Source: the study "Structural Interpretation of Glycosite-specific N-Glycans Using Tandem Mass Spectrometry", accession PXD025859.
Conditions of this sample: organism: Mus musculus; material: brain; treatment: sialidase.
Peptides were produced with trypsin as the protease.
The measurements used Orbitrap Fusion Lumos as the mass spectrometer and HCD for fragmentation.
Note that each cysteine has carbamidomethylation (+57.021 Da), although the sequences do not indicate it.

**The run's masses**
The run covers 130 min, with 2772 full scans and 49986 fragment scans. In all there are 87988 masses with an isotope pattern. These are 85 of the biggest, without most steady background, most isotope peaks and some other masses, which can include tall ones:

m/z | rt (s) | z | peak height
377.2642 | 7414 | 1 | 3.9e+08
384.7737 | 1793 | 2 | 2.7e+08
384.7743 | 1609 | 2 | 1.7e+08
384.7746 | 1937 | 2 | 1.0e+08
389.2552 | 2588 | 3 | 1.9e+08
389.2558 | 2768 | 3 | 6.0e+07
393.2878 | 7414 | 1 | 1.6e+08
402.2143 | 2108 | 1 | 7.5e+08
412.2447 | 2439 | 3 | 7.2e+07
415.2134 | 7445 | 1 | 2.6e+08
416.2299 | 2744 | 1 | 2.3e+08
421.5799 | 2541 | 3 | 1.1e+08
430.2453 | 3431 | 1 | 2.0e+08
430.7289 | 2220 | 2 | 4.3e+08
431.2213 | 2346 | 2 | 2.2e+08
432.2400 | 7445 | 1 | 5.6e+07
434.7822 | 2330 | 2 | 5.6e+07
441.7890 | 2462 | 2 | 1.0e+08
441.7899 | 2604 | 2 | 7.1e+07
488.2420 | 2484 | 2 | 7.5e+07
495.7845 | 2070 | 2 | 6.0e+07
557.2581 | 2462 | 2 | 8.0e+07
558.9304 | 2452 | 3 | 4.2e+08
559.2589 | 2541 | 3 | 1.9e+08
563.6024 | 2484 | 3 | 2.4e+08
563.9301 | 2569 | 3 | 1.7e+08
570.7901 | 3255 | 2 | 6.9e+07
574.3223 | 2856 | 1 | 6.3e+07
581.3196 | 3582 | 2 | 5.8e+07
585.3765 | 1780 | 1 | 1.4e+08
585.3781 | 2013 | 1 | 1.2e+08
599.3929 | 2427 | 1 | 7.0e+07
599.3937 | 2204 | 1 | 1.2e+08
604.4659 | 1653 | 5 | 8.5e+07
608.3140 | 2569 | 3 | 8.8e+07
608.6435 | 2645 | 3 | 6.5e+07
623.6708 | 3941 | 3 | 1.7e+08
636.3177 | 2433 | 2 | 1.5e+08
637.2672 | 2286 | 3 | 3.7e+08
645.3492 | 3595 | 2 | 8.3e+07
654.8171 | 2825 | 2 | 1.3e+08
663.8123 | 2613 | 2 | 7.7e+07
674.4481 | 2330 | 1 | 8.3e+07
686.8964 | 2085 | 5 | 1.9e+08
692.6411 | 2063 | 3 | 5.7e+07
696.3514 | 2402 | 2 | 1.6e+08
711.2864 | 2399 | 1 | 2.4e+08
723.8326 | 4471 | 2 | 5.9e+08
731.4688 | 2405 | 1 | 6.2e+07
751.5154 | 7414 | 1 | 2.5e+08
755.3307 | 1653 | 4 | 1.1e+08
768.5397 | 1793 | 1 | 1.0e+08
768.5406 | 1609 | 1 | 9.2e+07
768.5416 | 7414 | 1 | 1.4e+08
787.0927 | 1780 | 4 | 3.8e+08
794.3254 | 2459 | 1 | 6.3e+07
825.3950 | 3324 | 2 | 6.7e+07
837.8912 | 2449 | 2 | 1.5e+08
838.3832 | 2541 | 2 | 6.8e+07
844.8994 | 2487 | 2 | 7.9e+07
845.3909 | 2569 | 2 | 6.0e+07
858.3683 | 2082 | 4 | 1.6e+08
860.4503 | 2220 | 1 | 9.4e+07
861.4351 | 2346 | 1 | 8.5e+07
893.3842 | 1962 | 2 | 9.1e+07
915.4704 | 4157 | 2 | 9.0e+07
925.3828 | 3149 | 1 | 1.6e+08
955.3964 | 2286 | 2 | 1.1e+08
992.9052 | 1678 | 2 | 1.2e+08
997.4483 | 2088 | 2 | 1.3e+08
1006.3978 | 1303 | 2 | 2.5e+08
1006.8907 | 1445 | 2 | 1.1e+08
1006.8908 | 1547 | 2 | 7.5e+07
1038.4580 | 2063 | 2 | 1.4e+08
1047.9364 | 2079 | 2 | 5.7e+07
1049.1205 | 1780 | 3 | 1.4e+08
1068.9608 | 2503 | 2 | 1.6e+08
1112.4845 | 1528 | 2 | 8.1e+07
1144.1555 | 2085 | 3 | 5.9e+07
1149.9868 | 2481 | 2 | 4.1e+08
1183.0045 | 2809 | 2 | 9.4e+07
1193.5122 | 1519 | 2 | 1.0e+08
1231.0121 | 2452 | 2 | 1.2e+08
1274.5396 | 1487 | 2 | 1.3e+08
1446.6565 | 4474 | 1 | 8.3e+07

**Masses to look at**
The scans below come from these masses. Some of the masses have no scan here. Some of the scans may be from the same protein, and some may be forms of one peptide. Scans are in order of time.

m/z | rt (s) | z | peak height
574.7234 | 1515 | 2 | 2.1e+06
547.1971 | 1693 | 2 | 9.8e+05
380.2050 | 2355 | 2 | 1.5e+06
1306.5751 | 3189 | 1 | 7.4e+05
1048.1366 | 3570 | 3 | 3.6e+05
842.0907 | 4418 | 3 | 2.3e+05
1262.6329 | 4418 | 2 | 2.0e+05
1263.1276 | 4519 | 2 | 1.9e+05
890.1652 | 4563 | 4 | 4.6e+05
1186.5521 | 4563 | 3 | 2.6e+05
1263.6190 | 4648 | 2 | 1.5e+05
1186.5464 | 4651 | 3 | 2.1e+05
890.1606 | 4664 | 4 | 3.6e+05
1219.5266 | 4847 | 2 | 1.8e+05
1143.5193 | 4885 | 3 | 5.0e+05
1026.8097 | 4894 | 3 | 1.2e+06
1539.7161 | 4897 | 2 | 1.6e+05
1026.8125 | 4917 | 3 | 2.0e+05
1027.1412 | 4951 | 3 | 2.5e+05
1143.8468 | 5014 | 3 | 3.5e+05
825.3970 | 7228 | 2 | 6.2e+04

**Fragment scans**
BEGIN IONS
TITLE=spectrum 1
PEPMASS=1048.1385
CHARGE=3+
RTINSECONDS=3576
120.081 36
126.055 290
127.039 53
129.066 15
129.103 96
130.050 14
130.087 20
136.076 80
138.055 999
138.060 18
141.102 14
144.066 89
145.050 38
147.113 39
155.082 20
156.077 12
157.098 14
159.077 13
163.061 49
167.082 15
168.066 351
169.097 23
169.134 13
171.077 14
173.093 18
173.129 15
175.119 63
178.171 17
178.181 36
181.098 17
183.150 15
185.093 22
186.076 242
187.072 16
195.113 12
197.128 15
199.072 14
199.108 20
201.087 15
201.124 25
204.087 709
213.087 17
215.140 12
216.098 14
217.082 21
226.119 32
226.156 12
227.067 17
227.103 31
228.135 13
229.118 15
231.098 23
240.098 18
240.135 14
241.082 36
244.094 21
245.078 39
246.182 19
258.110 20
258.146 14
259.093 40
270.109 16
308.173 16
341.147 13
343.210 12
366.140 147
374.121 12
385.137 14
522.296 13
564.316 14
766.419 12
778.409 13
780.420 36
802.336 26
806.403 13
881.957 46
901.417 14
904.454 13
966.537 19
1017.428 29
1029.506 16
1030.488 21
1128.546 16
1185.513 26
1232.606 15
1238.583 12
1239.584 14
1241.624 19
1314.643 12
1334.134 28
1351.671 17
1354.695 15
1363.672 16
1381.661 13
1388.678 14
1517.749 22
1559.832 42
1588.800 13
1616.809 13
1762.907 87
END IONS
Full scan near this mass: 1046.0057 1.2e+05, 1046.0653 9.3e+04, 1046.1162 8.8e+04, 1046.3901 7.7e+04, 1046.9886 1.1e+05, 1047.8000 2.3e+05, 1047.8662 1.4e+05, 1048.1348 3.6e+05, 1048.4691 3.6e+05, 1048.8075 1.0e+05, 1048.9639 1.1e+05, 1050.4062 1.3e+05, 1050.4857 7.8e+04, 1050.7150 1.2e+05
Peak labels:
120.08: immonium F
129.10: y1-H2O
130.09: y1-NH3
138.06: HexNAc fragment oxonium
144.07: HexNAc fragment oxonium
147.11: y1
159.08: internal-AS
168.07: HexNAc-2H2O oxonium
173.13: internal-SI-CO
186.08: HexNAc-H2O oxonium
201.12: internal-SI
204.09: HexNAc oxonium
216.10: internal-TN
229.12: internal-EV
246.18: y2
308.17: b3
366.14: HexHexNAc oxonium
522.30: y4
766.42: y6
780.42: Y0²⁺
881.96: Y1²⁺
966.54: y8
1559.83: Y0
1762.91: Y1
Matches:
1) LGHTN[Glycan:HexNAc3Hex6]ASIMLFEVK via the M+1 peak | probable, 90%
Source protein: Isoform 4 of Neurotrimin (NTM, Q9P121-4, Homo sapiens) (or a close relative)

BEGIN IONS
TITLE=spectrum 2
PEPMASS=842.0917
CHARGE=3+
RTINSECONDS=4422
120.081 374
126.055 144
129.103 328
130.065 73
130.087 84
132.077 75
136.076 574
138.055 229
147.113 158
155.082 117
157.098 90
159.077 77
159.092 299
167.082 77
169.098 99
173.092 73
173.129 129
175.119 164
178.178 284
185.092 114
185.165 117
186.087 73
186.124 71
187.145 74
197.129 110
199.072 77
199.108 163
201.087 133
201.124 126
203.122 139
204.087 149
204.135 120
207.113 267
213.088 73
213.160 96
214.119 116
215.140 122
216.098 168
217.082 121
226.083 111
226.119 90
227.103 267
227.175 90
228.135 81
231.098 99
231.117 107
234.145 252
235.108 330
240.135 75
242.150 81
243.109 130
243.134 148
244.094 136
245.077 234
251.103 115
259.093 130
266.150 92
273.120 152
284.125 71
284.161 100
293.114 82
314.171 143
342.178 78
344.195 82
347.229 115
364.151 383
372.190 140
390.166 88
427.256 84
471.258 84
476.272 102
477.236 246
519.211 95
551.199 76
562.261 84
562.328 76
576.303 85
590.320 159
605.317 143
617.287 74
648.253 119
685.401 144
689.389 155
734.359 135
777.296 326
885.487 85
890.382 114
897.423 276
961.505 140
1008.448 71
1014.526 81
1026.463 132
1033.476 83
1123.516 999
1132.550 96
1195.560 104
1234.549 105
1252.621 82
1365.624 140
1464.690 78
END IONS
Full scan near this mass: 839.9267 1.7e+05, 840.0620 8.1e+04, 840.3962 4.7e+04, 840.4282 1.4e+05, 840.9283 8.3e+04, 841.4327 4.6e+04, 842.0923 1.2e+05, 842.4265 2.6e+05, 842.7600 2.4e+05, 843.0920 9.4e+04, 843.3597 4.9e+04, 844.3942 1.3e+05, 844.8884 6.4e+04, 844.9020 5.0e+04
Peak labels:
129.10: y1-H2O
130.09: y1-NH3
136.08: immonium Y
147.11: y1
207.11: a2
234.15: y2
235.11: b2
273.12: internal-SQG
314.17: internal-AEL
342.18: internal-VNQ
347.23: y3
364.15: b3
372.19: internal-VSQG
390.17: internal-PEY
427.26: internal-AELL
476.27: y4
477.24: b4
519.21: internal-PEYE
551.20: internal-EYEE
562.26: y9²⁺
562.33: a5
590.32: b5
605.32: y5
617.29: y10-H2O²⁺
648.25: internal-PEYEE
689.39: b6
734.36: y6
777.30: internal-PEYEEE
897.42: y7
961.51: b9
1008.45: y8-H2O
1026.46: y8
1123.52: y9
1234.55: y10-NH3
1365.62: y11
1464.69: y12
Matches:
1) YAELLVSQGVVNQPEYEEEISK | confident, 99%
Source protein: 2-oxoglutarate dehydrogenase complex component E1 (Ogdh, Q60597)

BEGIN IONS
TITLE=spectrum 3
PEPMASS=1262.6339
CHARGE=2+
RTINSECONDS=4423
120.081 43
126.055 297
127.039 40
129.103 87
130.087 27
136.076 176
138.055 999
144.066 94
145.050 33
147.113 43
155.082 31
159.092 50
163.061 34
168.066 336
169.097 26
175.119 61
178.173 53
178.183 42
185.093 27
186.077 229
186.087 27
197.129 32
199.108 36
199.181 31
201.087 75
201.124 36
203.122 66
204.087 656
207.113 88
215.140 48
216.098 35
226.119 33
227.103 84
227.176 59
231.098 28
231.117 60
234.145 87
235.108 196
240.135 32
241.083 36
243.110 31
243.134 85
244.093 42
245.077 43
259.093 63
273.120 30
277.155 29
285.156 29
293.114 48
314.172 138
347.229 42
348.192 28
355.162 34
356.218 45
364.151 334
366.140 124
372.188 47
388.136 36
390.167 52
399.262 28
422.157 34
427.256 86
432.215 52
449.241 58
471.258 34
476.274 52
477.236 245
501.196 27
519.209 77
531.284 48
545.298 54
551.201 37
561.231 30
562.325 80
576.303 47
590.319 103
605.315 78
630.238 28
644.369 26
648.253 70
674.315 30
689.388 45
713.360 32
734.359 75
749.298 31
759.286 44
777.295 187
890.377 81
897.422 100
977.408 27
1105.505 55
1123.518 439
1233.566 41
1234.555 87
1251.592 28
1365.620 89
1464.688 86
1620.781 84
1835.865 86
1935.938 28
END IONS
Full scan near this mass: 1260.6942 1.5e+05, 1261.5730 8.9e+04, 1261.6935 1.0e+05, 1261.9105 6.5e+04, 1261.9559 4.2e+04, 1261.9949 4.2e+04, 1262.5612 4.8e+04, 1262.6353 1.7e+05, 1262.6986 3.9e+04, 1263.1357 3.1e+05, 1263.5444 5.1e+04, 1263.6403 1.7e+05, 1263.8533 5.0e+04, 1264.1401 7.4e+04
Same neutral mass as scan 2, in a different charge state and at about the same time. Shared peaks include scan 2's y3, y4, y5, y6, y7, y9, y11 and y12.
Peak labels:
129.10: y1-H2O
130.09: y1-NH3
136.08: immonium Y
147.11: y1
207.11: a2
234.15: y2
235.11: b2
273.12: internal-SQG
285.16: internal-QGV
314.17: internal-AEL
347.23: y3
355.16: internal-QPE
356.22: internal-ELL
364.15: b3
372.19: internal-VSQG
388.14: internal-EEE
390.17: internal-PEY
422.16: internal-EYE
427.26: internal-AELL
449.24: a4
476.27: y4
477.24: b4
519.21: internal-PEYE
551.20: internal-EYEE
562.33: a5
590.32: b5
605.32: y5
648.25: internal-PEYEE
674.32: y11-H2O²⁺
689.39: b6
734.36: y6
777.30: internal-PEYEEE
897.42: y7
1105.51: y9-H2O
1123.52: y9
1233.57: y10-H2O
1234.56: y10-NH3
1365.62: y11
1464.69: y12
1620.78: y14
1835.87: y16
Matches:
1) YAELLVSQGVVNQPEYEEEISK | confident, 99%
Source protein: 2-oxoglutarate dehydrogenase complex component E1 (Ogdh, Q60597)

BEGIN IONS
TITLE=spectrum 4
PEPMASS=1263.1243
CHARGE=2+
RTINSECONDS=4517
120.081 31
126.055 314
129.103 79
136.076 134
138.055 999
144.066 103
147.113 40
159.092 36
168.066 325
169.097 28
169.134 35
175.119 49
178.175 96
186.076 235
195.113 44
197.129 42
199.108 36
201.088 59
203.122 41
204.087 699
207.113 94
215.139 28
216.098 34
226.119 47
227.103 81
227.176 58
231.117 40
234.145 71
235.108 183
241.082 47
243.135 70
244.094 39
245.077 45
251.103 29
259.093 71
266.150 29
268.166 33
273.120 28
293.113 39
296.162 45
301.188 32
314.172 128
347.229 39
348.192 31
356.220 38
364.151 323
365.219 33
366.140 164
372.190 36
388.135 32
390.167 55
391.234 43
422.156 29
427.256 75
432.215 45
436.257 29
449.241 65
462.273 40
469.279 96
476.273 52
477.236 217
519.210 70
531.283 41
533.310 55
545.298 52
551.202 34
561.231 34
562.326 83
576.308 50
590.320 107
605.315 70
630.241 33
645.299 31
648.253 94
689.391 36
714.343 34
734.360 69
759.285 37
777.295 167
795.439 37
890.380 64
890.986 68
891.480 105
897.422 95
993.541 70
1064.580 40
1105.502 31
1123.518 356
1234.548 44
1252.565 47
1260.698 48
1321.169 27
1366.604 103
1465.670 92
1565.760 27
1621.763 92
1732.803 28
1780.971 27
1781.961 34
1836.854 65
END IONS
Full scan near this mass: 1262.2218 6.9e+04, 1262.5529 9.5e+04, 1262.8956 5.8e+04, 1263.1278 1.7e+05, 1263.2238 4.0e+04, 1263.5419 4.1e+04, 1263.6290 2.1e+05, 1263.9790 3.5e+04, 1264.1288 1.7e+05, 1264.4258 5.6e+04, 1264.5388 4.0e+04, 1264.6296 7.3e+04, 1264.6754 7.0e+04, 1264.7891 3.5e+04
Against scan 2, the neutral mass is about 0.98 Da heavier. Shared peaks include that scan's y1, y2, y3, y4, y5, y6, y7 and y9. Moved by the same mass: that scan's y11 to 1366.60, y12 to 1465.67.
Peak labels:
129.10: y1-H2O
136.08: immonium Y
147.11: y1
207.11: a2
234.15: y2
235.11: b2
273.12: internal-SQG
296.16: internal-AEL-H2O
314.17: internal-AEL
347.23: y3
356.22: internal-ELL
364.15: b3
372.19: internal-VSQG
388.14: internal-EEE
390.17: internal-PEY
422.16: internal-EYE
427.26: internal-AELL
449.24: a4
476.27: y4
477.24: b4
519.21: internal-Q[Deamidated]PEY
551.20: internal-EYEE
562.33: a5
590.32: b5
605.32: y5
648.25: internal-PEYEE
689.39: b6
734.36: y6
777.30: internal-PEYEEE
897.42: y7
1105.50: y9-H2O
1123.52: y9
1234.55: y10-H2O
1252.57: y10
1366.60: y11
1465.67: y12
1621.76: y14
1732.80: y15-NH3
1836.85: y16
Matches:
1) YAELLVSQGVVNQ[Deamidated]PEYEEEISK | probable, 95%
Source protein: 2-oxoglutarate dehydrogenase complex component E1 (Ogdh, Q60597)

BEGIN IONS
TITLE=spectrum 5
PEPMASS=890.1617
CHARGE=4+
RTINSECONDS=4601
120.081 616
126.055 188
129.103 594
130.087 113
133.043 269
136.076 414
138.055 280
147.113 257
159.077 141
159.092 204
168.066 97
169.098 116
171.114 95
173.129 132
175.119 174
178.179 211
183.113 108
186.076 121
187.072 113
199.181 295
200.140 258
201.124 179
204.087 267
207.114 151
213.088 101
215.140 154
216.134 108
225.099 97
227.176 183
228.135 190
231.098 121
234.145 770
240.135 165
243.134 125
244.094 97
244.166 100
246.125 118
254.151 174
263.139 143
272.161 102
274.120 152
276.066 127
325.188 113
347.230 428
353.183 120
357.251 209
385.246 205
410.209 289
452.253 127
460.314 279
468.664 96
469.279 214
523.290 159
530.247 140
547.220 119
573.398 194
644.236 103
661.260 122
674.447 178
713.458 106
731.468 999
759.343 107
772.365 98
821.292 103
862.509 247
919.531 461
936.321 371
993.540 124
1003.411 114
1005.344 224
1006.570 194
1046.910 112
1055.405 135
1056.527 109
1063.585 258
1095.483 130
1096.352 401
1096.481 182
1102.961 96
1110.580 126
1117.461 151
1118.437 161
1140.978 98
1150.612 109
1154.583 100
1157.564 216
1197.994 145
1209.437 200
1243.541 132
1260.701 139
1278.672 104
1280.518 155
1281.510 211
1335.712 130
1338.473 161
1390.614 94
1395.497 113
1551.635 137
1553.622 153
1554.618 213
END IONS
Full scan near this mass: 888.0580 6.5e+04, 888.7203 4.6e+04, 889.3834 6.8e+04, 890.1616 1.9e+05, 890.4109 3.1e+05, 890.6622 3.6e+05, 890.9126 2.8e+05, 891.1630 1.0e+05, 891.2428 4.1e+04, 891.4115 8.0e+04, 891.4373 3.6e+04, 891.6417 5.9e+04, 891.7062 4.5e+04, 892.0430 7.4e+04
Peak labels:
120.08: immonium F
129.10: y1-H2O
130.09: y1-NH3
133.04: immonium C(cam)
147.11: y1
159.08: internal-GT
171.11: internal-LG
173.13: internal-SL-CO
183.11: internal-SL-H2O
187.07: internal-Q[Deamidated]G
199.18: internal-LL-CO
201.12: internal-SL
215.14: internal-LT
216.13: y2-H2O
225.10: internal-HS
227.18: internal-LL
228.14: internal-LGG
234.15: y2
240.14: b2-H2O
243.13: internal-LQ[Deamidated]
244.09: internal-EN
254.15: internal-GTL-H2O
272.16: internal-GTL
276.07: internal-CD
347.23: y3
385.25: internal-GTLL
460.31: y4
468.66: b7²⁺
523.29: y11-H2O²⁺
547.22: b4
573.40: y5
644.24: b5-NH3
661.26: b5
674.45: y6
713.46: y7-H2O
731.47: y7
821.29: b6
862.51: y8
919.53: y9
936.32: b7
1006.57: y10
1046.91: b17-NH3²⁺
1063.59: y11
1096.35: b8
1102.96: b18-H2O²⁺
1110.58: y23²⁺
1209.44: b9
1278.67: y14
1338.47: b10
1395.50: b11
Matches:
1) KECENCDCLQ[Deamidated]GFQ[Deamidated]LTHSLGGGTGSGMGTLLISK | likely, 75%
2) KECENCDCLQ[Deamidated]GFQLTHSLGGGTGSGMGTLLISK via the M+1 peak | unlikely, 20%
Deamidation and a 13C precursor both add about 1 Da.
Source protein: Tubulin beta-3 chain (Tubb3, Q9ERD7) (or a close relative)

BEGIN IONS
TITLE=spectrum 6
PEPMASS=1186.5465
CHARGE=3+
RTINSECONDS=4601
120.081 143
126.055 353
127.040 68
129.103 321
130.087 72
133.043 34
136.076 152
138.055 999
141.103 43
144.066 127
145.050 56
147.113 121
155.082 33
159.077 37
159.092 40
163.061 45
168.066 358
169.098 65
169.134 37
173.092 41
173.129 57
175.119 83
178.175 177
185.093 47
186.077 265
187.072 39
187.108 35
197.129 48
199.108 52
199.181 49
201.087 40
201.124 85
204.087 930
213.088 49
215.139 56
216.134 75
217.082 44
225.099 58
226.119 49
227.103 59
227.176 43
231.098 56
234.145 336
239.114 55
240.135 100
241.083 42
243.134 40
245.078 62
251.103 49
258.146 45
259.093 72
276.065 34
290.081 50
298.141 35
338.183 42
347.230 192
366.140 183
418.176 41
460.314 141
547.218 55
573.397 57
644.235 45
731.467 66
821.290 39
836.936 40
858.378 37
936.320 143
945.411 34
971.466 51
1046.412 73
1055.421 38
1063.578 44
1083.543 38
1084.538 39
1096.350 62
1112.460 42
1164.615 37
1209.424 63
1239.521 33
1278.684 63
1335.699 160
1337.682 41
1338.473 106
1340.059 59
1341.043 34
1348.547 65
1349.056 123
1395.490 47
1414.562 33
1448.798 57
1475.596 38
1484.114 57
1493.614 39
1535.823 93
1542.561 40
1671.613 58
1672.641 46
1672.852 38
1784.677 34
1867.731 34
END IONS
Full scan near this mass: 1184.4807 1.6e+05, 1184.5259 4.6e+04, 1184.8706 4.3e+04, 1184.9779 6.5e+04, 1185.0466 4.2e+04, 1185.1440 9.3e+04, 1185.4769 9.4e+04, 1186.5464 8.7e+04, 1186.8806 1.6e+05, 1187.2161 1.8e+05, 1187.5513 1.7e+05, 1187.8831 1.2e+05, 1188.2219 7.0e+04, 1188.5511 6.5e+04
Peak labels:
120.08: immonium F
129.10: y1-H2O
130.09: y1-NH3
133.04: immonium C(cam)
147.11: y1
216.13: y2-H2O
234.15: y2
240.14: b2-H2O
258.15: b2
338.18: internal-HSL
347.23: y3
418.18: b3
460.31: y4
547.22: b4
573.40: y5
644.24: b5-NH3
731.47: y7
821.29: b6
836.94: y18²⁺
936.32: b7
1046.41: b17-H2O²⁺
1055.42: b17²⁺
1063.58: y11
1096.35: b8
1164.62: y12
1209.42: b9
1239.52: b22-NH3²⁺
1278.68: y14
1335.70: y15
1338.47: b10
1340.06: b25-NH3²⁺
1348.55: b25²⁺
1349.06: b25²⁺ 13C
1395.49: b11
1448.80: y16
1484.11: b28-H2O²⁺
1535.82: y17
1542.56: b12
1671.61: b13
1672.85: y18
1784.68: b14
1867.73: b15-H2O
Matches:
1) KECENCDCLQ[Deamidated]GFQ[Deamidated]LTHSLGGGTGSGMGTLLISK | confident, 98%
Source protein: Tubulin beta-3 chain (Tubb3, Q9ERD7) (or a close relative)

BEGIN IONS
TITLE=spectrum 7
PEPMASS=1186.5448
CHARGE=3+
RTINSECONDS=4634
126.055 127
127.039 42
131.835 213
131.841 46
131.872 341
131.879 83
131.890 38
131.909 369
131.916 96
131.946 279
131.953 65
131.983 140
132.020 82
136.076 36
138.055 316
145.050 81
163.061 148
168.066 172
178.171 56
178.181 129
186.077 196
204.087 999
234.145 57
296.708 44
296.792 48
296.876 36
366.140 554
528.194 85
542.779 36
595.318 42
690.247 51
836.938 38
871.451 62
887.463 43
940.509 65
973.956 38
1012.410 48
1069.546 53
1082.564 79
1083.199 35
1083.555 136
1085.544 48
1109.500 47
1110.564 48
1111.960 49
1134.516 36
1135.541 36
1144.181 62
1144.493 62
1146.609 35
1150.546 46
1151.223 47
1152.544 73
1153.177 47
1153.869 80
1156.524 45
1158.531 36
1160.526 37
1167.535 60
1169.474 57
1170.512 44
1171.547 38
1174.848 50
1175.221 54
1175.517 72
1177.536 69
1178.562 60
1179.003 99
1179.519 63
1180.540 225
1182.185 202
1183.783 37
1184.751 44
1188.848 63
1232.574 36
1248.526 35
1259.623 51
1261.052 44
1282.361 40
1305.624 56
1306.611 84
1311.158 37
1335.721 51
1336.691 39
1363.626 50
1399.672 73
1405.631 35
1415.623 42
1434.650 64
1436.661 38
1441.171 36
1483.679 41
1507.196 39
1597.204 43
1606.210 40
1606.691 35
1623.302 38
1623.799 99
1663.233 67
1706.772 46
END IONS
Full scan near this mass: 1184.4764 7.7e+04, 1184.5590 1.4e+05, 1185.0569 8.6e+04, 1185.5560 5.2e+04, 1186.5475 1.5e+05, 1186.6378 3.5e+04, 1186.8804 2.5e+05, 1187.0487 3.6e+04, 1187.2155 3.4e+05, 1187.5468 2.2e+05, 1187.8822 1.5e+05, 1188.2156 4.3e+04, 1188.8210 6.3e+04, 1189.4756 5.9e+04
Peak labels:
234.15: y2
836.94: y18²⁺
887.46: y19²⁺
1110.56: y23²⁺
1111.96: b18²⁺
1180.54: p-H2O³⁺
1311.16: y26²⁺
1597.20: b30-H2O²⁺
Matches:
1) KECEN[Deamidated]CDCLQGFQ[Deamidated]LTHSLGGGTGSGMGTLLISK | unlikely, 20%
2) KECENCDCLQ[Deamidated]GFQ[Deamidated]LTHSLGGGTGSGMGTLLISK | unlikely, 10%
These differ only in where the modification sits.
Source protein: Tubulin beta-3 chain (Tubb3, Q9ERD7) (or a close relative), if the peptide is right

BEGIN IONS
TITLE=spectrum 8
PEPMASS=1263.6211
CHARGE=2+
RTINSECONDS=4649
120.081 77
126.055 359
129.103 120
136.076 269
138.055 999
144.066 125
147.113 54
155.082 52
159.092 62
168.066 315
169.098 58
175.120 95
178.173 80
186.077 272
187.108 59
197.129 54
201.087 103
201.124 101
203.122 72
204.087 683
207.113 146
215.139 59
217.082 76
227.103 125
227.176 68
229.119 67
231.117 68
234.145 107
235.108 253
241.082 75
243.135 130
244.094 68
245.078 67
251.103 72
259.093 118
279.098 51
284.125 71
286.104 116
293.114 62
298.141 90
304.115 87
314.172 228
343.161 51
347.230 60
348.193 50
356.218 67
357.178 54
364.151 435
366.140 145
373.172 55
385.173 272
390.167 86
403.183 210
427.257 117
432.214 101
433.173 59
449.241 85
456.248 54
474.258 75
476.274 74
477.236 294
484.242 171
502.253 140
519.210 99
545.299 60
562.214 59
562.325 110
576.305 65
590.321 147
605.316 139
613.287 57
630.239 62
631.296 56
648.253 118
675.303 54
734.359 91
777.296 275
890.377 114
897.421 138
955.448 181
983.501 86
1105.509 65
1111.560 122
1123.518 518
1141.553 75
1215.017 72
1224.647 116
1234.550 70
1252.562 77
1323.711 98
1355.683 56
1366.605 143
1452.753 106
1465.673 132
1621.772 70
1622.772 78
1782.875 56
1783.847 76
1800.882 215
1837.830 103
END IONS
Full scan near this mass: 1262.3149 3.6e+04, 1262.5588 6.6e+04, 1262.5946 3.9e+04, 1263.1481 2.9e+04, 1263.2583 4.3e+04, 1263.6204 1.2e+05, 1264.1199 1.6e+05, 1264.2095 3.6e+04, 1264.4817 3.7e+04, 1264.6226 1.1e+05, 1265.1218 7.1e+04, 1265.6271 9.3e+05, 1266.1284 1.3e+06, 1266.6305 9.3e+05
Relative to scan 4, this peptide measures about 0.99 Da heavier. Recurring here: that scan's y5, y6, y7, y9, y10, y11, y12 and y14. Moved by the same mass: scan 4's y16 to 1837.83.
Peak labels:
129.10: y1-H2O
136.08: immonium Y
147.11: y1
207.11: a2
234.15: y2
235.11: b2
314.17: internal-AEL
343.16: internal-VNQ[Deamidated]
347.23: y3
356.22: internal-ELL
364.15: b3
373.17: internal-VSQ[Deamidated]G
390.17: internal-PEY
427.26: internal-AELL
449.24: a4
476.27: y4
477.24: b4
519.21: internal-Q[Deamidated]PEY
562.33: a5
590.32: b5
605.32: y5
648.25: internal-PEYEE
734.36: y6
777.30: internal-PEYEEE
897.42: y7
1105.51: y9-H2O
1123.52: y9
1234.55: y10-H2O
1252.56: y10
1366.61: y11
1465.67: y12
1621.77: y14
1622.77: y14 13C
1837.83: y16
Matches:
1) YAELLVSQ[Deamidated]GVVNQ[Deamidated]PEYEEEISK | likely, 65%
2) YAELLVSQGVVNQ[Deamidated]PEYEEEISK via the M+1 peak | unlikely, 25%
Deamidation and a 13C precursor both add about 1 Da.
Source protein: 2-oxoglutarate dehydrogenase complex component E1 (Ogdh, Q60597)

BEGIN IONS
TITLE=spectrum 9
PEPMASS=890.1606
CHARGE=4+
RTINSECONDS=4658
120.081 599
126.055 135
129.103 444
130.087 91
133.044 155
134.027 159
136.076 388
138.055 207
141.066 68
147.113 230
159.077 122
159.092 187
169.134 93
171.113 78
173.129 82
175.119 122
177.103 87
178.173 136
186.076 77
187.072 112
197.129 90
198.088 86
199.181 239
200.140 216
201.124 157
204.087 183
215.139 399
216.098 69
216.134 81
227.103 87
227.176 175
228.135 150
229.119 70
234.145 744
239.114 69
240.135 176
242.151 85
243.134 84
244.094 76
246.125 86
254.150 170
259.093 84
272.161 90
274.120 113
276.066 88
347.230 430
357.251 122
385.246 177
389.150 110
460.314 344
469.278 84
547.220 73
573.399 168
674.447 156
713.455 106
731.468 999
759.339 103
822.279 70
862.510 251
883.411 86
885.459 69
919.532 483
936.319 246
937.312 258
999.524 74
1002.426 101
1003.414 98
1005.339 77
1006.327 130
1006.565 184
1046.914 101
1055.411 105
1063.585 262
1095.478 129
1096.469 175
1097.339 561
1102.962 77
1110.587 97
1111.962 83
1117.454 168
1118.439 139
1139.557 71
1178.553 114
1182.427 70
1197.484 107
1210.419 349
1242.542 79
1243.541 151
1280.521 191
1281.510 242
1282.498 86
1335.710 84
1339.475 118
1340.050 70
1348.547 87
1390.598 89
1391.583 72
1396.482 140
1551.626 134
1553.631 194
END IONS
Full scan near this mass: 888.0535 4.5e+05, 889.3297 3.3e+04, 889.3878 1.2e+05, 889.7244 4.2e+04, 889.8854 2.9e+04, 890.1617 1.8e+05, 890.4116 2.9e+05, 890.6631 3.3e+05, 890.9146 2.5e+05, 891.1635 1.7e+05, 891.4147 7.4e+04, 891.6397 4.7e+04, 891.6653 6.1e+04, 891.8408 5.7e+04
Same neutral mass as scan 6, at another charge. A modification may sit on another residue here, which would move the fragments between the two sites. Recurring here: scan 6's y1, y2, y3, y4, y5, y7, y11 and y15.
Peak labels:
120.08: immonium F
129.10: y1-H2O
130.09: y1-NH3
133.04: immonium C(cam)
141.07: internal-GT-H2O
147.11: y1
159.08: internal-GT
171.11: internal-LG
173.13: internal-SL-CO
187.07: internal-Q[Deamidated]G
197.13: internal-LT-H2O
198.09: internal-GGT-H2O
199.18: internal-LL-CO
201.12: internal-SL
215.14: internal-LT
216.10: internal-GGT
216.13: y2-H2O
227.18: internal-LL
228.14: internal-LGG
234.15: y2
239.11: internal-TH
240.14: b2-H2O
242.15: internal-QL
243.13: internal-LQ[Deamidated]
254.15: internal-GTL-H2O
272.16: internal-GTL
276.07: internal-N[Deamidated]C
347.23: y3
385.25: internal-GTLL
389.15: internal-DCL
460.31: y4
547.22: b4
573.40: y5
674.45: y6
713.46: y7-H2O
731.47: y7
822.28: b6
862.51: y8
919.53: y9
937.31: b7
999.52: y21-NH3²⁺
1006.57: y10
1046.91: b17-NH3²⁺
1055.41: b17²⁺
1063.59: y11
1097.34: b8
1102.96: b18-H2O²⁺
1111.96: b18²⁺
1182.43: a9
1197.48: b21²⁺
1210.42: b9
1335.71: y15
1339.48: b10
1340.05: b25-NH3²⁺
1348.55: b25²⁺
1396.48: b11
Matches:
1) KECEN[Deamidated]CDCLQ[Deamidated]GFQLTHSLGGGTGSGMGTLLISK | probable, 90%
2) KECEN[Deamidated]CDCLQGFQ[Deamidated]LTHSLGGGTGSGMGTLLISK | unlikely, 5%
These differ only in where the modification sits.
Source protein: Tubulin beta-3 chain (Tubb3, Q9ERD7) (or a close relative)

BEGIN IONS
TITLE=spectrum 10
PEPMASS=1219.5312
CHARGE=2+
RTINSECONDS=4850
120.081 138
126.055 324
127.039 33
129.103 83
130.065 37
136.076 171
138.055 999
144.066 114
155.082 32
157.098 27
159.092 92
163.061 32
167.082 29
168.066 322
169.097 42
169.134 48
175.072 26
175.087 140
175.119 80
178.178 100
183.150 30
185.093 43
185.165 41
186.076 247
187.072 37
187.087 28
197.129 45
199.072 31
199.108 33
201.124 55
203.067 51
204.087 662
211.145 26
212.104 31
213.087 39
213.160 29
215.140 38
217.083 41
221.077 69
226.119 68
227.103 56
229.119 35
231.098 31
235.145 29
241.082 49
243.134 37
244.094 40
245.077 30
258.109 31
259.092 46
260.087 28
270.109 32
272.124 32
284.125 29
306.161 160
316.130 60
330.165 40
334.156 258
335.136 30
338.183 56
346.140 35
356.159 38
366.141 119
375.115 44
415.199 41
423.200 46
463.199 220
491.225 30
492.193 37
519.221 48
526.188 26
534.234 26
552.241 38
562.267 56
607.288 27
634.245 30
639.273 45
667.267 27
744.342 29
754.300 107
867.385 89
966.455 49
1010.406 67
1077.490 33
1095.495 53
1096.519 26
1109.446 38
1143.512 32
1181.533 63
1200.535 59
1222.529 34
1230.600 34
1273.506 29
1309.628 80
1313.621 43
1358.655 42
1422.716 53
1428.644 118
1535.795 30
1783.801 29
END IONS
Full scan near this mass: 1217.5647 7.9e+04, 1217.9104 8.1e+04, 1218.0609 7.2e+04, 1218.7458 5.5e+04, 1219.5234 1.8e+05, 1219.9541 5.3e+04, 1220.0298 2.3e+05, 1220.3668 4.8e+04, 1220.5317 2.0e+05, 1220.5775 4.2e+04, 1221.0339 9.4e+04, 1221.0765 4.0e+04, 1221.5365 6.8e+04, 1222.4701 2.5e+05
Peak labels:
120.08: immonium F
136.08: immonium Y
159.09: immonium W
203.07: y2-H2O
221.08: y2
260.09: internal-GDS
272.12: internal-VGD
306.16: a2
334.16: b2
335.14: internal-GNY
356.16: internal-PSGN
375.12: y4-H2O
415.20: internal-WEV
423.20: internal-HGID
463.20: b3
492.19: y5
519.22: internal-PSGNY
562.27: b4
1010.41: y10
1143.51: b9
1200.54: b10
1313.62: b11
1428.64: b12
1783.80: b16
Matches:
1) FWEVISDEHGIDPSGNYVGDSD | probable, 90%
Source protein: Tubulin beta-3 chain (Tubb3, Q9ERD7) (or a close relative)

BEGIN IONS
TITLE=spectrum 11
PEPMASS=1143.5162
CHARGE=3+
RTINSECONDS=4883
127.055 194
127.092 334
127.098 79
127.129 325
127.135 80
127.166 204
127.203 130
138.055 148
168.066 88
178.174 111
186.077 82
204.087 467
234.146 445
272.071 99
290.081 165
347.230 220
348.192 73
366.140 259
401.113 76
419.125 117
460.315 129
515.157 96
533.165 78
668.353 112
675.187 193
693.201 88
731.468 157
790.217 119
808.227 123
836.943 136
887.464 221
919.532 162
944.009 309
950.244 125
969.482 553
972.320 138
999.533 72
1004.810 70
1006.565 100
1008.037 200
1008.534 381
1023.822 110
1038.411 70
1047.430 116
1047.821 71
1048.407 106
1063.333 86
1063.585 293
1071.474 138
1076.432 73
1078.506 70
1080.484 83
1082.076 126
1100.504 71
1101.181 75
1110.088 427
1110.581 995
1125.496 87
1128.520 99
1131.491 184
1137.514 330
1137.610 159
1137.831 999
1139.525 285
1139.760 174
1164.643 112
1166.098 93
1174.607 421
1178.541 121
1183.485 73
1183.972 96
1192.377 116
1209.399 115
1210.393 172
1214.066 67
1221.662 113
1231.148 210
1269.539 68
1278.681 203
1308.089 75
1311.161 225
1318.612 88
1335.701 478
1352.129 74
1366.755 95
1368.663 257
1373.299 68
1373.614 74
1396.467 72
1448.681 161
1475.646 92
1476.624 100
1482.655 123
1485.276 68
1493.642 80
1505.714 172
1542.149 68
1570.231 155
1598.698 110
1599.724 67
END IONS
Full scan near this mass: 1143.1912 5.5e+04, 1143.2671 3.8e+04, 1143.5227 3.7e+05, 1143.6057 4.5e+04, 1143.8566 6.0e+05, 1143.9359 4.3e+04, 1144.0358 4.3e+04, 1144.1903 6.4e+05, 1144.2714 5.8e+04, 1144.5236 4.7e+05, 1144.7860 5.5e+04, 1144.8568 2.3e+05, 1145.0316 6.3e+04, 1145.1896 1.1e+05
Relative to scan 9, this peptide measures about 129.09 Da lighter. The peaks in common include scan 9's y2, y3, y4, y7, y9, y10, y11 and y15. Shifted by that mass, divided by the ion's charge: scan 9's b6 to 693.20 (b5 here), b7 to 808.23 (b6 here), b10 to 1210.39 (b9 here), b18²⁺ to 1047.43 (b17²⁺ here).
Peak labels:
234.15: y2
272.07: b2-H2O
290.08: b2
347.23: y3
401.11: b3-H2O
419.13: b3
460.32: y4
515.16: b4-H2O
533.17: b4
668.35: y15²⁺
675.19: b5-H2O
693.20: b5
731.47: y7
790.22: b6-H2O
808.23: b6
836.94: y18²⁺
887.46: y19²⁺
919.53: y9
944.01: y20²⁺
950.24: b7-H2O
999.53: y21-NH3²⁺
1006.57: y10
1008.04: y21²⁺
1008.53: y21²⁺ 13C
1047.43: b17²⁺
1063.33: b8-H2O
1063.59: y11
1100.50: y31³⁺
1110.09: y23²⁺
1110.58: y23²⁺ 13C
1137.51: p-H2O³⁺
1137.83: p-NH3³⁺
1164.64: y12
1166.10: y24-NH3²⁺
1174.61: y24²⁺
1183.49: b21²⁺
1192.38: b9-H2O
1210.39: b9
1221.66: y13
1231.15: y25²⁺
1278.68: y14
1311.16: y26²⁺
1335.70: y15
1396.47: b11-H2O
1448.68: y28²⁺
1505.71: y29²⁺
1570.23: y30²⁺
Matches:
1) ECENCDCLQ[Deamidated]GFQLTHSLGGGTGSGMGTLLISK | likely, 70%
2) ECENCDCLQGFQ[Deamidated]LTHSLGGGTGSGMGTLLISK | unlikely, 25%
These differ only in where the modification sits.
Source protein: Tubulin beta-3 chain (Tubb3, Q9ERD7) (or a close relative)

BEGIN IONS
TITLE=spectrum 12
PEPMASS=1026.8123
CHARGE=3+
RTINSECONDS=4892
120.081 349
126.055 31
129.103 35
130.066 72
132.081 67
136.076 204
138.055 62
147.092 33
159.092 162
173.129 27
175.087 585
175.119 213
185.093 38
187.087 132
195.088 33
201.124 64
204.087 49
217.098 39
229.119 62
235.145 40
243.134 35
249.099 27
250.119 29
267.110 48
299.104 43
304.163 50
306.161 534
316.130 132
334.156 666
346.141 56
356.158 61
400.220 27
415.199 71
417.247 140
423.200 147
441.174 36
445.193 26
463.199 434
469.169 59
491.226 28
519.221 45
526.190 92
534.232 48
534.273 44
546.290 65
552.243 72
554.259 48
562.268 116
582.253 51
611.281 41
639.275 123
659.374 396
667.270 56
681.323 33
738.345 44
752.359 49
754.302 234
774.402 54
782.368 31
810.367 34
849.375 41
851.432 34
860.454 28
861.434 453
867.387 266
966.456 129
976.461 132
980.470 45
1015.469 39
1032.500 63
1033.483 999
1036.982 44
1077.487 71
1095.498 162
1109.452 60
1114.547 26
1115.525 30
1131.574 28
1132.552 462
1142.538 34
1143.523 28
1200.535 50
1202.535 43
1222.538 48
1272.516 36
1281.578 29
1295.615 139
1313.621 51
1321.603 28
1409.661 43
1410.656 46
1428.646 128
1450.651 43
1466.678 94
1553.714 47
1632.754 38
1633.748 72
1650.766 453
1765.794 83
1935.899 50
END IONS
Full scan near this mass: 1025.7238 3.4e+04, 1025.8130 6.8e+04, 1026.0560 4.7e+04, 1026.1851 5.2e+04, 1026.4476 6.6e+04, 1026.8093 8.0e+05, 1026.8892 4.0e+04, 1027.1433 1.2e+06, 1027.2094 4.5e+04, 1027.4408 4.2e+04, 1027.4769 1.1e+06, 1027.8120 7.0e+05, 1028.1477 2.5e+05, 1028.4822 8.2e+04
Against scan 10, the neutral mass is about 640.37 Da heavier. Shared peaks include that scan's b2, b3, b4, b9, b10, b11 and b12. Moved by the same mass: scan 10's y2 to 861.43 (y7 here), y5 to 1132.55 (y10 here), y10 to 1650.77 (y15 here).
Peak labels:
120.08: immonium F
136.08: immonium Y
159.09: immonium W
173.13: internal-IS-CO
175.12: y1
185.09: internal-PS
195.09: internal-HG
201.12: internal-IS
229.12: internal-EV
243.13: internal-LQ[Deamidated]
249.10: internal-EH-H2O
267.11: internal-EH
304.16: y2
306.16: a2
316.13: internal-WE
334.16: b2
356.16: internal-PSGN
400.22: y3-NH3
415.20: internal-WEV
417.25: y3
423.20: internal-HGID
445.19: b3-H2O
463.20: b3
469.17: internal-SDEH
519.22: internal-PSGNY
534.27: a4
546.29: y4
562.27: b4
659.37: y5
774.40: y6
861.43: y7
976.46: y8
1015.47: y9-H2O
1033.48: y9
1036.98: y19²⁺
1114.55: y10-H2O
1115.53: y10-NH3
1132.55: y10
1143.52: b9
1200.54: b10
1202.54: y22²⁺
1295.62: y11
1313.62: b11
1409.66: y12
1410.66: y12 13C
1428.65: b12
1466.68: y13
1553.71: y14
1632.75: y15-H2O
1633.75: y15-NH3
1650.77: y15
1765.79: y16
1935.90: y18
Matches:
1) FWEVISDEHGIDPSGNYVGDSDLQ[Deamidated]LER | confident, 99%
Source protein: Tubulin beta-3 chain (Tubb3, Q9ERD7) (or a close relative)

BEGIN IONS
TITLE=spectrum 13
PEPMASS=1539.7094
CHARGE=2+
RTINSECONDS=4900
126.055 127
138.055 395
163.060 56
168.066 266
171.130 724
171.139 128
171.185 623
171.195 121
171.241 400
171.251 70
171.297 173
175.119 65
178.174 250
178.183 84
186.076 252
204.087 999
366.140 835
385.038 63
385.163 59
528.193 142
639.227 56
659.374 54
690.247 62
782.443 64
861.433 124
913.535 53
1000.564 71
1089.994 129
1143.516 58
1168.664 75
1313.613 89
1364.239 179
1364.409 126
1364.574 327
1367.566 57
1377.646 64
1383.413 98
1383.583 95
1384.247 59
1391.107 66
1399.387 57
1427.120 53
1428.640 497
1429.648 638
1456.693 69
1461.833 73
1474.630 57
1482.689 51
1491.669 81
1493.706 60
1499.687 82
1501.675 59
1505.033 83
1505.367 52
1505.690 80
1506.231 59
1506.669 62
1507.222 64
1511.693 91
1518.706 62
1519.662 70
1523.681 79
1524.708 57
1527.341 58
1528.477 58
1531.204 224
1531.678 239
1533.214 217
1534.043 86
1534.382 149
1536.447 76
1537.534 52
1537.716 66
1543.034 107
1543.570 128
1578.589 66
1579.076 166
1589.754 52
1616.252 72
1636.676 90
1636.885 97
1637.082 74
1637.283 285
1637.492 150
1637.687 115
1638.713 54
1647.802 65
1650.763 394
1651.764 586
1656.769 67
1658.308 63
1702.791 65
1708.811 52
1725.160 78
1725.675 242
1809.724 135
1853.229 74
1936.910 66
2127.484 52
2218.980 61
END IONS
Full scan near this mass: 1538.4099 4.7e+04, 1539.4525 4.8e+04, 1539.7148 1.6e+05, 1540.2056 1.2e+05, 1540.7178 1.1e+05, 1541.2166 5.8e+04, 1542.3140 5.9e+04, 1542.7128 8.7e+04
Same neutral mass as scan 12, at another charge and at about the same time. Recurring here: scan 12's b9, b11, b12, y1, y5, y7 and y15.
Peak labels:
175.12: y1
659.37: y5
861.43: y7
1143.52: b9
1313.61: b11
1428.64: b12
1429.65: b12 13C
1531.20: p-NH3²⁺
1650.76: y15
1651.76: y15 13C
Matches:
1) FWEVISDEHGIDPSGNYVGDSDLQ[Deamidated]LER | possible, 55%
Source protein: Tubulin beta-3 chain (Tubb3, Q9ERD7) (or a close relative), if the peptide is right

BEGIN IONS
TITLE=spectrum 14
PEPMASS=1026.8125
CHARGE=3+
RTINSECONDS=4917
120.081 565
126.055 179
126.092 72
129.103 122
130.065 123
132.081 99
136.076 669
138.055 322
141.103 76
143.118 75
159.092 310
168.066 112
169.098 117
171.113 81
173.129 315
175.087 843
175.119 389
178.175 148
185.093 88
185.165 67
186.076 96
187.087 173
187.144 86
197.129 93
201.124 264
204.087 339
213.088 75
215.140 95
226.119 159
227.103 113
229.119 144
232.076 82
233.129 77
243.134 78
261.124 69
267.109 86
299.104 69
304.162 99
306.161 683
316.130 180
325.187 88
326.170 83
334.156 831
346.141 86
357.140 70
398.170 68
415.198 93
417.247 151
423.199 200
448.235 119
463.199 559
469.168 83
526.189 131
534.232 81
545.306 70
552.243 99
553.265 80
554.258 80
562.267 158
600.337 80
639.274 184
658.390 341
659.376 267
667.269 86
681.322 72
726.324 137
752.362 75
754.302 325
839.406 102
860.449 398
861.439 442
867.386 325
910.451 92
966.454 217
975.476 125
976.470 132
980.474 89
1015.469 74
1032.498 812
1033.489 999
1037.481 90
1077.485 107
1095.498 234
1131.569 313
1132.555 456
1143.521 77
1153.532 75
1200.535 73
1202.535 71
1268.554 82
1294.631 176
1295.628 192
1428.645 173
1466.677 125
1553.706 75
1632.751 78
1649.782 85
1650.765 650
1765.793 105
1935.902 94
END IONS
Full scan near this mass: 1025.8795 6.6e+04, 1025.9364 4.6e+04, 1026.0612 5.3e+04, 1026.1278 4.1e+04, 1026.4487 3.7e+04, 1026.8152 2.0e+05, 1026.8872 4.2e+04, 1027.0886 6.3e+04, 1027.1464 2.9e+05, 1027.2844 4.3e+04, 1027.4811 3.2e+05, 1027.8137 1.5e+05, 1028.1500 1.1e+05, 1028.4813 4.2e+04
The same precursor as scan 12 and at about the same time. A modification may sit on another residue here, which would move the fragments between the two sites. Recurring here: that scan's y2, y3, y13, y14, y15, y16, y18 and y22²⁺.
Peak labels:
120.08: immonium F
136.08: immonium Y
143.12: internal-GI-CO
159.09: immonium W
171.11: internal-GI
173.13: internal-IS-CO
175.12: y1
185.09: internal-PS
201.12: internal-IS
213.09: internal-DP
215.14: internal-LE-CO
229.12: internal-EV
243.13: internal-LE
267.11: internal-EH
304.16: y2
306.16: a2
316.13: internal-WE
326.17: internal-IDP
334.16: b2
357.14: internal-DPSG
415.20: internal-WEV
417.25: y3
423.20: internal-HGID
463.20: b3
469.17: internal-SDEH
545.31: y4
562.27: b4
658.39: y5
860.45: y7
975.48: y8
1015.47: y9-NH3
1032.50: y9
1131.57: y10
1143.52: b9
1200.54: b10
1202.54: y22²⁺
1294.63: y11
1295.63: y11 13C
1428.65: b12
1466.68: y13
1553.71: y14
1632.75: y15-H2O
1650.77: y15
1765.79: y16
1935.90: y18
Matches:
1) FWEVISDEHGIDPSGN[Deamidated]YVGDSDLQLER | probable, 95%
Source protein: Tubulin beta-3 chain (Tubb3, Q9ERD7) (or a close relative)

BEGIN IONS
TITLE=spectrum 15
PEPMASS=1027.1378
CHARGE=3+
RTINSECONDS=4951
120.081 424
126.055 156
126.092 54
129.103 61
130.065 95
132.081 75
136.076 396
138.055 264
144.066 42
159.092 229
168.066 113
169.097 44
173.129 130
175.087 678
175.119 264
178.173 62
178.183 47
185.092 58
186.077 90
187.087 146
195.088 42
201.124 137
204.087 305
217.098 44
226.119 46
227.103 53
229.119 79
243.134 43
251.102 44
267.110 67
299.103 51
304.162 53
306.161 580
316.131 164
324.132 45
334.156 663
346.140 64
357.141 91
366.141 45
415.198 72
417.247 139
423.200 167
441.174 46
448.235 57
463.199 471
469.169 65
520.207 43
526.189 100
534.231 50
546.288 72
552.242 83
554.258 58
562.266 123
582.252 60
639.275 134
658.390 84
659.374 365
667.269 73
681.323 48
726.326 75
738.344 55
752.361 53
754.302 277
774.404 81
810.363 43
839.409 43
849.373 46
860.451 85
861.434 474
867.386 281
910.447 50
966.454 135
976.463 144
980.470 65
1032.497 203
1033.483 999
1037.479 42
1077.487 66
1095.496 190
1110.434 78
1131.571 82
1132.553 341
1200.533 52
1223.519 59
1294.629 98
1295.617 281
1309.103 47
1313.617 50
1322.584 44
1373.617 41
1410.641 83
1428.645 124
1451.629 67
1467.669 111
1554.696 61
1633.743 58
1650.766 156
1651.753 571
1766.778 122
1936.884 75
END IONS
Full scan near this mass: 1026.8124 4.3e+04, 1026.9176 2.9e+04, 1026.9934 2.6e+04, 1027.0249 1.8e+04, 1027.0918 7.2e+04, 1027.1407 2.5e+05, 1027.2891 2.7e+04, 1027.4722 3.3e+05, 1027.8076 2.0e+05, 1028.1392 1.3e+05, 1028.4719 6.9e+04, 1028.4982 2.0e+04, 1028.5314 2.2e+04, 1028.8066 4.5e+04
Compared with scan 14, this peptide measures about 0.98 Da heavier. The peaks in common include scan 14's b2, b3, b4, b10, b12, y1, y2 and y3. Shifted by that mass: that scan's y4 to 546.29, y5 to 659.37, y7 to 861.43, y8 to 976.46, y9 to 1033.48.
Peak labels:
120.08: immonium F
136.08: immonium Y
159.09: immonium W
173.13: internal-IS-CO
175.12: y1
185.09: internal-PS
195.09: internal-HG
201.12: internal-IS
229.12: internal-EV
243.13: internal-LQ[Deamidated]
267.11: internal-EH
304.16: y2
306.16: a2
316.13: internal-WE
324.13: internal-EHG
334.16: b2
357.14: internal-DPSG
415.20: internal-WEV
417.25: y3
423.20: internal-HGID
463.20: b3
469.17: internal-SDEH
520.21: internal-PSGN[Deamidated]Y
546.29: y4
562.27: b4
659.37: y5
774.40: y6
861.43: y7
976.46: y8
1033.48: y9
1037.48: y19²⁺
1132.55: y10
1200.53: b10
1295.62: y11
1309.10: y24²⁺
1313.62: b11
1373.62: y25²⁺
1410.64: y12
1428.65: b12
1467.67: y13
1554.70: y14
1633.74: y15-H2O
1651.75: y15
1766.78: y16
1936.88: y18
Matches:
1) FWEVISDEHGIDPSGN[Deamidated]YVGDSDLQ[Deamidated]LER | confident, 98%
Source protein: Tubulin beta-3 chain (Tubb3, Q9ERD7) (or a close relative)

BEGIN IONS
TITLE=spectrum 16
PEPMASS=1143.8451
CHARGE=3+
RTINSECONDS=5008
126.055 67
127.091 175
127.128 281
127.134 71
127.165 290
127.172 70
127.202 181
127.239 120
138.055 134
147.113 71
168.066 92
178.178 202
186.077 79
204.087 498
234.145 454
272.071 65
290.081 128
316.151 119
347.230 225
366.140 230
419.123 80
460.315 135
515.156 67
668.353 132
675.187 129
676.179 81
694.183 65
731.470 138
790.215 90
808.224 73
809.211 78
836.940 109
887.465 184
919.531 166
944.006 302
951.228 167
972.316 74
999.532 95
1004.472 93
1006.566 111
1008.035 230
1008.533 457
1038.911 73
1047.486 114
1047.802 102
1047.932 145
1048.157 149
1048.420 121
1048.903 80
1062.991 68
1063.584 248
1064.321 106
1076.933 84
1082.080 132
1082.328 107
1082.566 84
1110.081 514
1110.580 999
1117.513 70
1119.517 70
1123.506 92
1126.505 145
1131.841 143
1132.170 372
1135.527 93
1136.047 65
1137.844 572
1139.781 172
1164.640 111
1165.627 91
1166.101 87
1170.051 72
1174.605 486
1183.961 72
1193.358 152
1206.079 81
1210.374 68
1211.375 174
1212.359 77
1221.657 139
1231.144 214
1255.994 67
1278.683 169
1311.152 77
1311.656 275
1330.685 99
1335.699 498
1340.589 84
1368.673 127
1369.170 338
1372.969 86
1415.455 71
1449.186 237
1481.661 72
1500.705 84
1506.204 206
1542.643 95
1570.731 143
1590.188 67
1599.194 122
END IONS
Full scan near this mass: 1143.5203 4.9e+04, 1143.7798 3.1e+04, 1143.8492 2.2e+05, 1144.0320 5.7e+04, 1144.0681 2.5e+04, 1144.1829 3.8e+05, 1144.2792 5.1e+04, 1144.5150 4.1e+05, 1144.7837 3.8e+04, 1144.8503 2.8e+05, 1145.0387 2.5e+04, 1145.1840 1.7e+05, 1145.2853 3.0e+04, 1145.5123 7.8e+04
Against scan 9, the neutral mass is about 128.10 Da lighter. Shared peaks include that scan's y2, y3, y4, y7, y9, y10, y11 and y15. Shifted by that mass: scan 9's b4 to 419.12 (b3 here), b6 to 694.18 (b5 here), b7 to 809.21 (b6 here), b9 to 1082.33 (b8 here), b10 to 1211.38 (b9 here).
Peak labels:
147.11: y1
234.15: y2
272.07: b2-H2O
290.08: b2
347.23: y3
419.12: b3
460.32: y4
668.35: y15²⁺
676.18: b5-H2O
694.18: b5
731.47: y7
809.21: b6
836.94: y18²⁺
887.47: y19²⁺
919.53: y9
944.01: y20²⁺
951.23: b7-H2O
999.53: y21-NH3²⁺
1004.47: y29³⁺
1006.57: y10
1008.04: y21²⁺
1008.53: y21²⁺ 13C
1038.91: b17-H2O²⁺
1047.49: y30³⁺
1063.58: y11
1064.32: b8-H2O
1082.33: b8
1110.08: y23²⁺
1110.58: y23²⁺ 13C
1137.84: p-H2O³⁺
1164.64: y12
1174.61: y24²⁺
1193.36: b9-H2O
1211.38: b9
1221.66: y13
1231.14: y25²⁺
1255.99: b23²⁺
1278.68: y14
1311.15: y26²⁺
1335.70: y15
1368.67: y27²⁺
1369.17: y27²⁺ 13C
1415.46: b11
1506.20: y29²⁺
1570.73: y30²⁺
1590.19: b30-NH3²⁺
Matches:
1) ECEN[Deamidated]CDCLQ[Deamidated]GFQLTHSLGGGTGSGMGTLLISK | probable, 85%
2) ECEN[Deamidated]CDCLQGFQ[Deamidated]LTHSLGGGTGSGMGTLLISK | unlikely, 5%
These differ only in where the modification sits.
Source protein: Tubulin beta-3 chain (Tubb3, Q9ERD7) (or a close relative)

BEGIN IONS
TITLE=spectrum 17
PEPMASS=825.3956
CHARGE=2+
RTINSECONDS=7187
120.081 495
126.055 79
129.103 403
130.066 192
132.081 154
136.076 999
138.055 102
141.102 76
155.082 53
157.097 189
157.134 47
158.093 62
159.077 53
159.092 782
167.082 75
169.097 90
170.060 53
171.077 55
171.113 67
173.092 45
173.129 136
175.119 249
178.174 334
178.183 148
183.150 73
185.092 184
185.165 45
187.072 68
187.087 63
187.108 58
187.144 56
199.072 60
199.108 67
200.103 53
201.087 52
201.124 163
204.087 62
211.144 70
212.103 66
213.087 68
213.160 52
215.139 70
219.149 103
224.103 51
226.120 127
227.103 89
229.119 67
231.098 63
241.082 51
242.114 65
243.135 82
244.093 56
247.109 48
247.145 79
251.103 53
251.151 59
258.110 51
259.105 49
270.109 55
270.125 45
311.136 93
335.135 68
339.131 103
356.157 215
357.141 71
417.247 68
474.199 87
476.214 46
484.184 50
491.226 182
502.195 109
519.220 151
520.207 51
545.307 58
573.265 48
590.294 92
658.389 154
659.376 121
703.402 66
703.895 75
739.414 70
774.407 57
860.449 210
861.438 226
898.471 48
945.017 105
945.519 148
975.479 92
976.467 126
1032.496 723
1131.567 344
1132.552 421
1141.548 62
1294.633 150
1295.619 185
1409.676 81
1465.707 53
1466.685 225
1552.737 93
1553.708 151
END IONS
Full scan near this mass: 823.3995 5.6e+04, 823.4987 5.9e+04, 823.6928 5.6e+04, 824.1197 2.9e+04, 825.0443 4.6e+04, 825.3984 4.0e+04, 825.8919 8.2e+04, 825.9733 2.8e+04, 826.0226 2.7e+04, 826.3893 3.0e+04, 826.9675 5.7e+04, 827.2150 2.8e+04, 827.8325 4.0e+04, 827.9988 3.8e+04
Against scan 14, the neutral mass is about 1428.64 Da lighter. The peaks in common include scan 14's y3, y4, y5, y7, y8, y9, y10 and y11.
Peak labels:
136.08: immonium Y
157.10: a2
158.09: y1-NH3
167.08: b2-H2O
175.12: y1
185.09: b2
224.10: b3-H2O
242.11: b3
259.11: internal-SGN
335.14: internal-GNY
339.13: b4-NH3
356.16: b4
417.25: y3
491.23: a5
502.20: b5-NH3
519.22: b5
545.31: y4
658.39: y5
860.45: y7
975.48: y8
1032.50: y9
1131.57: y10
1294.63: y11
1465.71: y13
1552.74: y14
Matches:
1) PSGNYVGDSDLQLER | confident, 99%
Source protein: Tubulin beta-3 chain (Tubb3, Q9ERD7) (or a close relative)

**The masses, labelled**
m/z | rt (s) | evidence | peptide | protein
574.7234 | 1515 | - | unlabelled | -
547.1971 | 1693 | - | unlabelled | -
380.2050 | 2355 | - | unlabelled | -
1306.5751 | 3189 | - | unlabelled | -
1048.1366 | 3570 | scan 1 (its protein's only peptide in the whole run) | LGHTN[Glycan:HexNAc3Hex6]ASIMLFEVK via the M+1 peak | NTM (or a close relative) (rests on one peptide)
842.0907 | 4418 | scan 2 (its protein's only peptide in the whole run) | YAELLVSQGVVNQPEYEEEISK | Ogdh (rests on one peptide)
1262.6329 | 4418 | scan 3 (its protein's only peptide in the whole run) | YAELLVSQGVVNQPEYEEEISK | Ogdh (rests on one peptide)
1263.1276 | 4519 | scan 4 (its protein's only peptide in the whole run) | YAELLVSQGVVNQ[Deamidated]PEYEEEISK | Ogdh (rests on one peptide)
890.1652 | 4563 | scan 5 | KECENCDCLQ[Deamidated]GFQ[Deamidated]LTHSLGGGTGSGMGTLLISK (uncertain) | Tubb3 (or a close relative)
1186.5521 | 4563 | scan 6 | KECENCDCLQ[Deamidated]GFQ[Deamidated]LTHSLGGGTGSGMGTLLISK | Tubb3 (or a close relative)
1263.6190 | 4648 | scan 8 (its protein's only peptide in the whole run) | YAELLVSQ[Deamidated]GVVNQ[Deamidated]PEYEEEISK (uncertain) | Ogdh (rests on one peptide)
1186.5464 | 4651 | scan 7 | KECEN[Deamidated]CDCLQGFQ[Deamidated]LTHSLGGGTGSGMGTLLISK (only a guess) | Tubb3 (or a close relative), if the peptide is right
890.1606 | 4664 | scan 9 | KECEN[Deamidated]CDCLQ[Deamidated]GFQLTHSLGGGTGSGMGTLLISK (site uncertain) | Tubb3 (or a close relative)
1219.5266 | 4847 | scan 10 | FWEVISDEHGIDPSGNYVGDSD | Tubb3 (or a close relative)
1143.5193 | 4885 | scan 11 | ECENCDCLQ[Deamidated]GFQLTHSLGGGTGSGMGTLLISK (site uncertain) | Tubb3 (or a close relative)
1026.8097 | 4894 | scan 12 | FWEVISDEHGIDPSGNYVGDSDLQ[Deamidated]LER | Tubb3 (or a close relative)
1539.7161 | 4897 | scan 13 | FWEVISDEHGIDPSGNYVGDSDLQ[Deamidated]LER (uncertain) | Tubb3 (or a close relative), if the peptide is right
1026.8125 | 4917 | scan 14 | FWEVISDEHGIDPSGN[Deamidated]YVGDSDLQLER | Tubb3 (or a close relative)
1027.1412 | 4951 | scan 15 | FWEVISDEHGIDPSGN[Deamidated]YVGDSDLQ[Deamidated]LER | Tubb3 (or a close relative)
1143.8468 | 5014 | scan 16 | ECEN[Deamidated]CDCLQ[Deamidated]GFQLTHSLGGGTGSGMGTLLISK (site uncertain) | Tubb3 (or a close relative)
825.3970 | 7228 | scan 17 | PSGNYVGDSDLQLER | Tubb3 (or a close relative)

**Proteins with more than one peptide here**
- Scans 5, 6, 9, 10, 11, 12, 14, 15, 16 and 17: 5 peptides of Tubulin beta-3 chain (Tubb3, Q9ERD7). These scans cover residues 20-46 and 122-154 of its 450 residues. Each could also come from a close relative. Scans 7 and 13 may belong here too.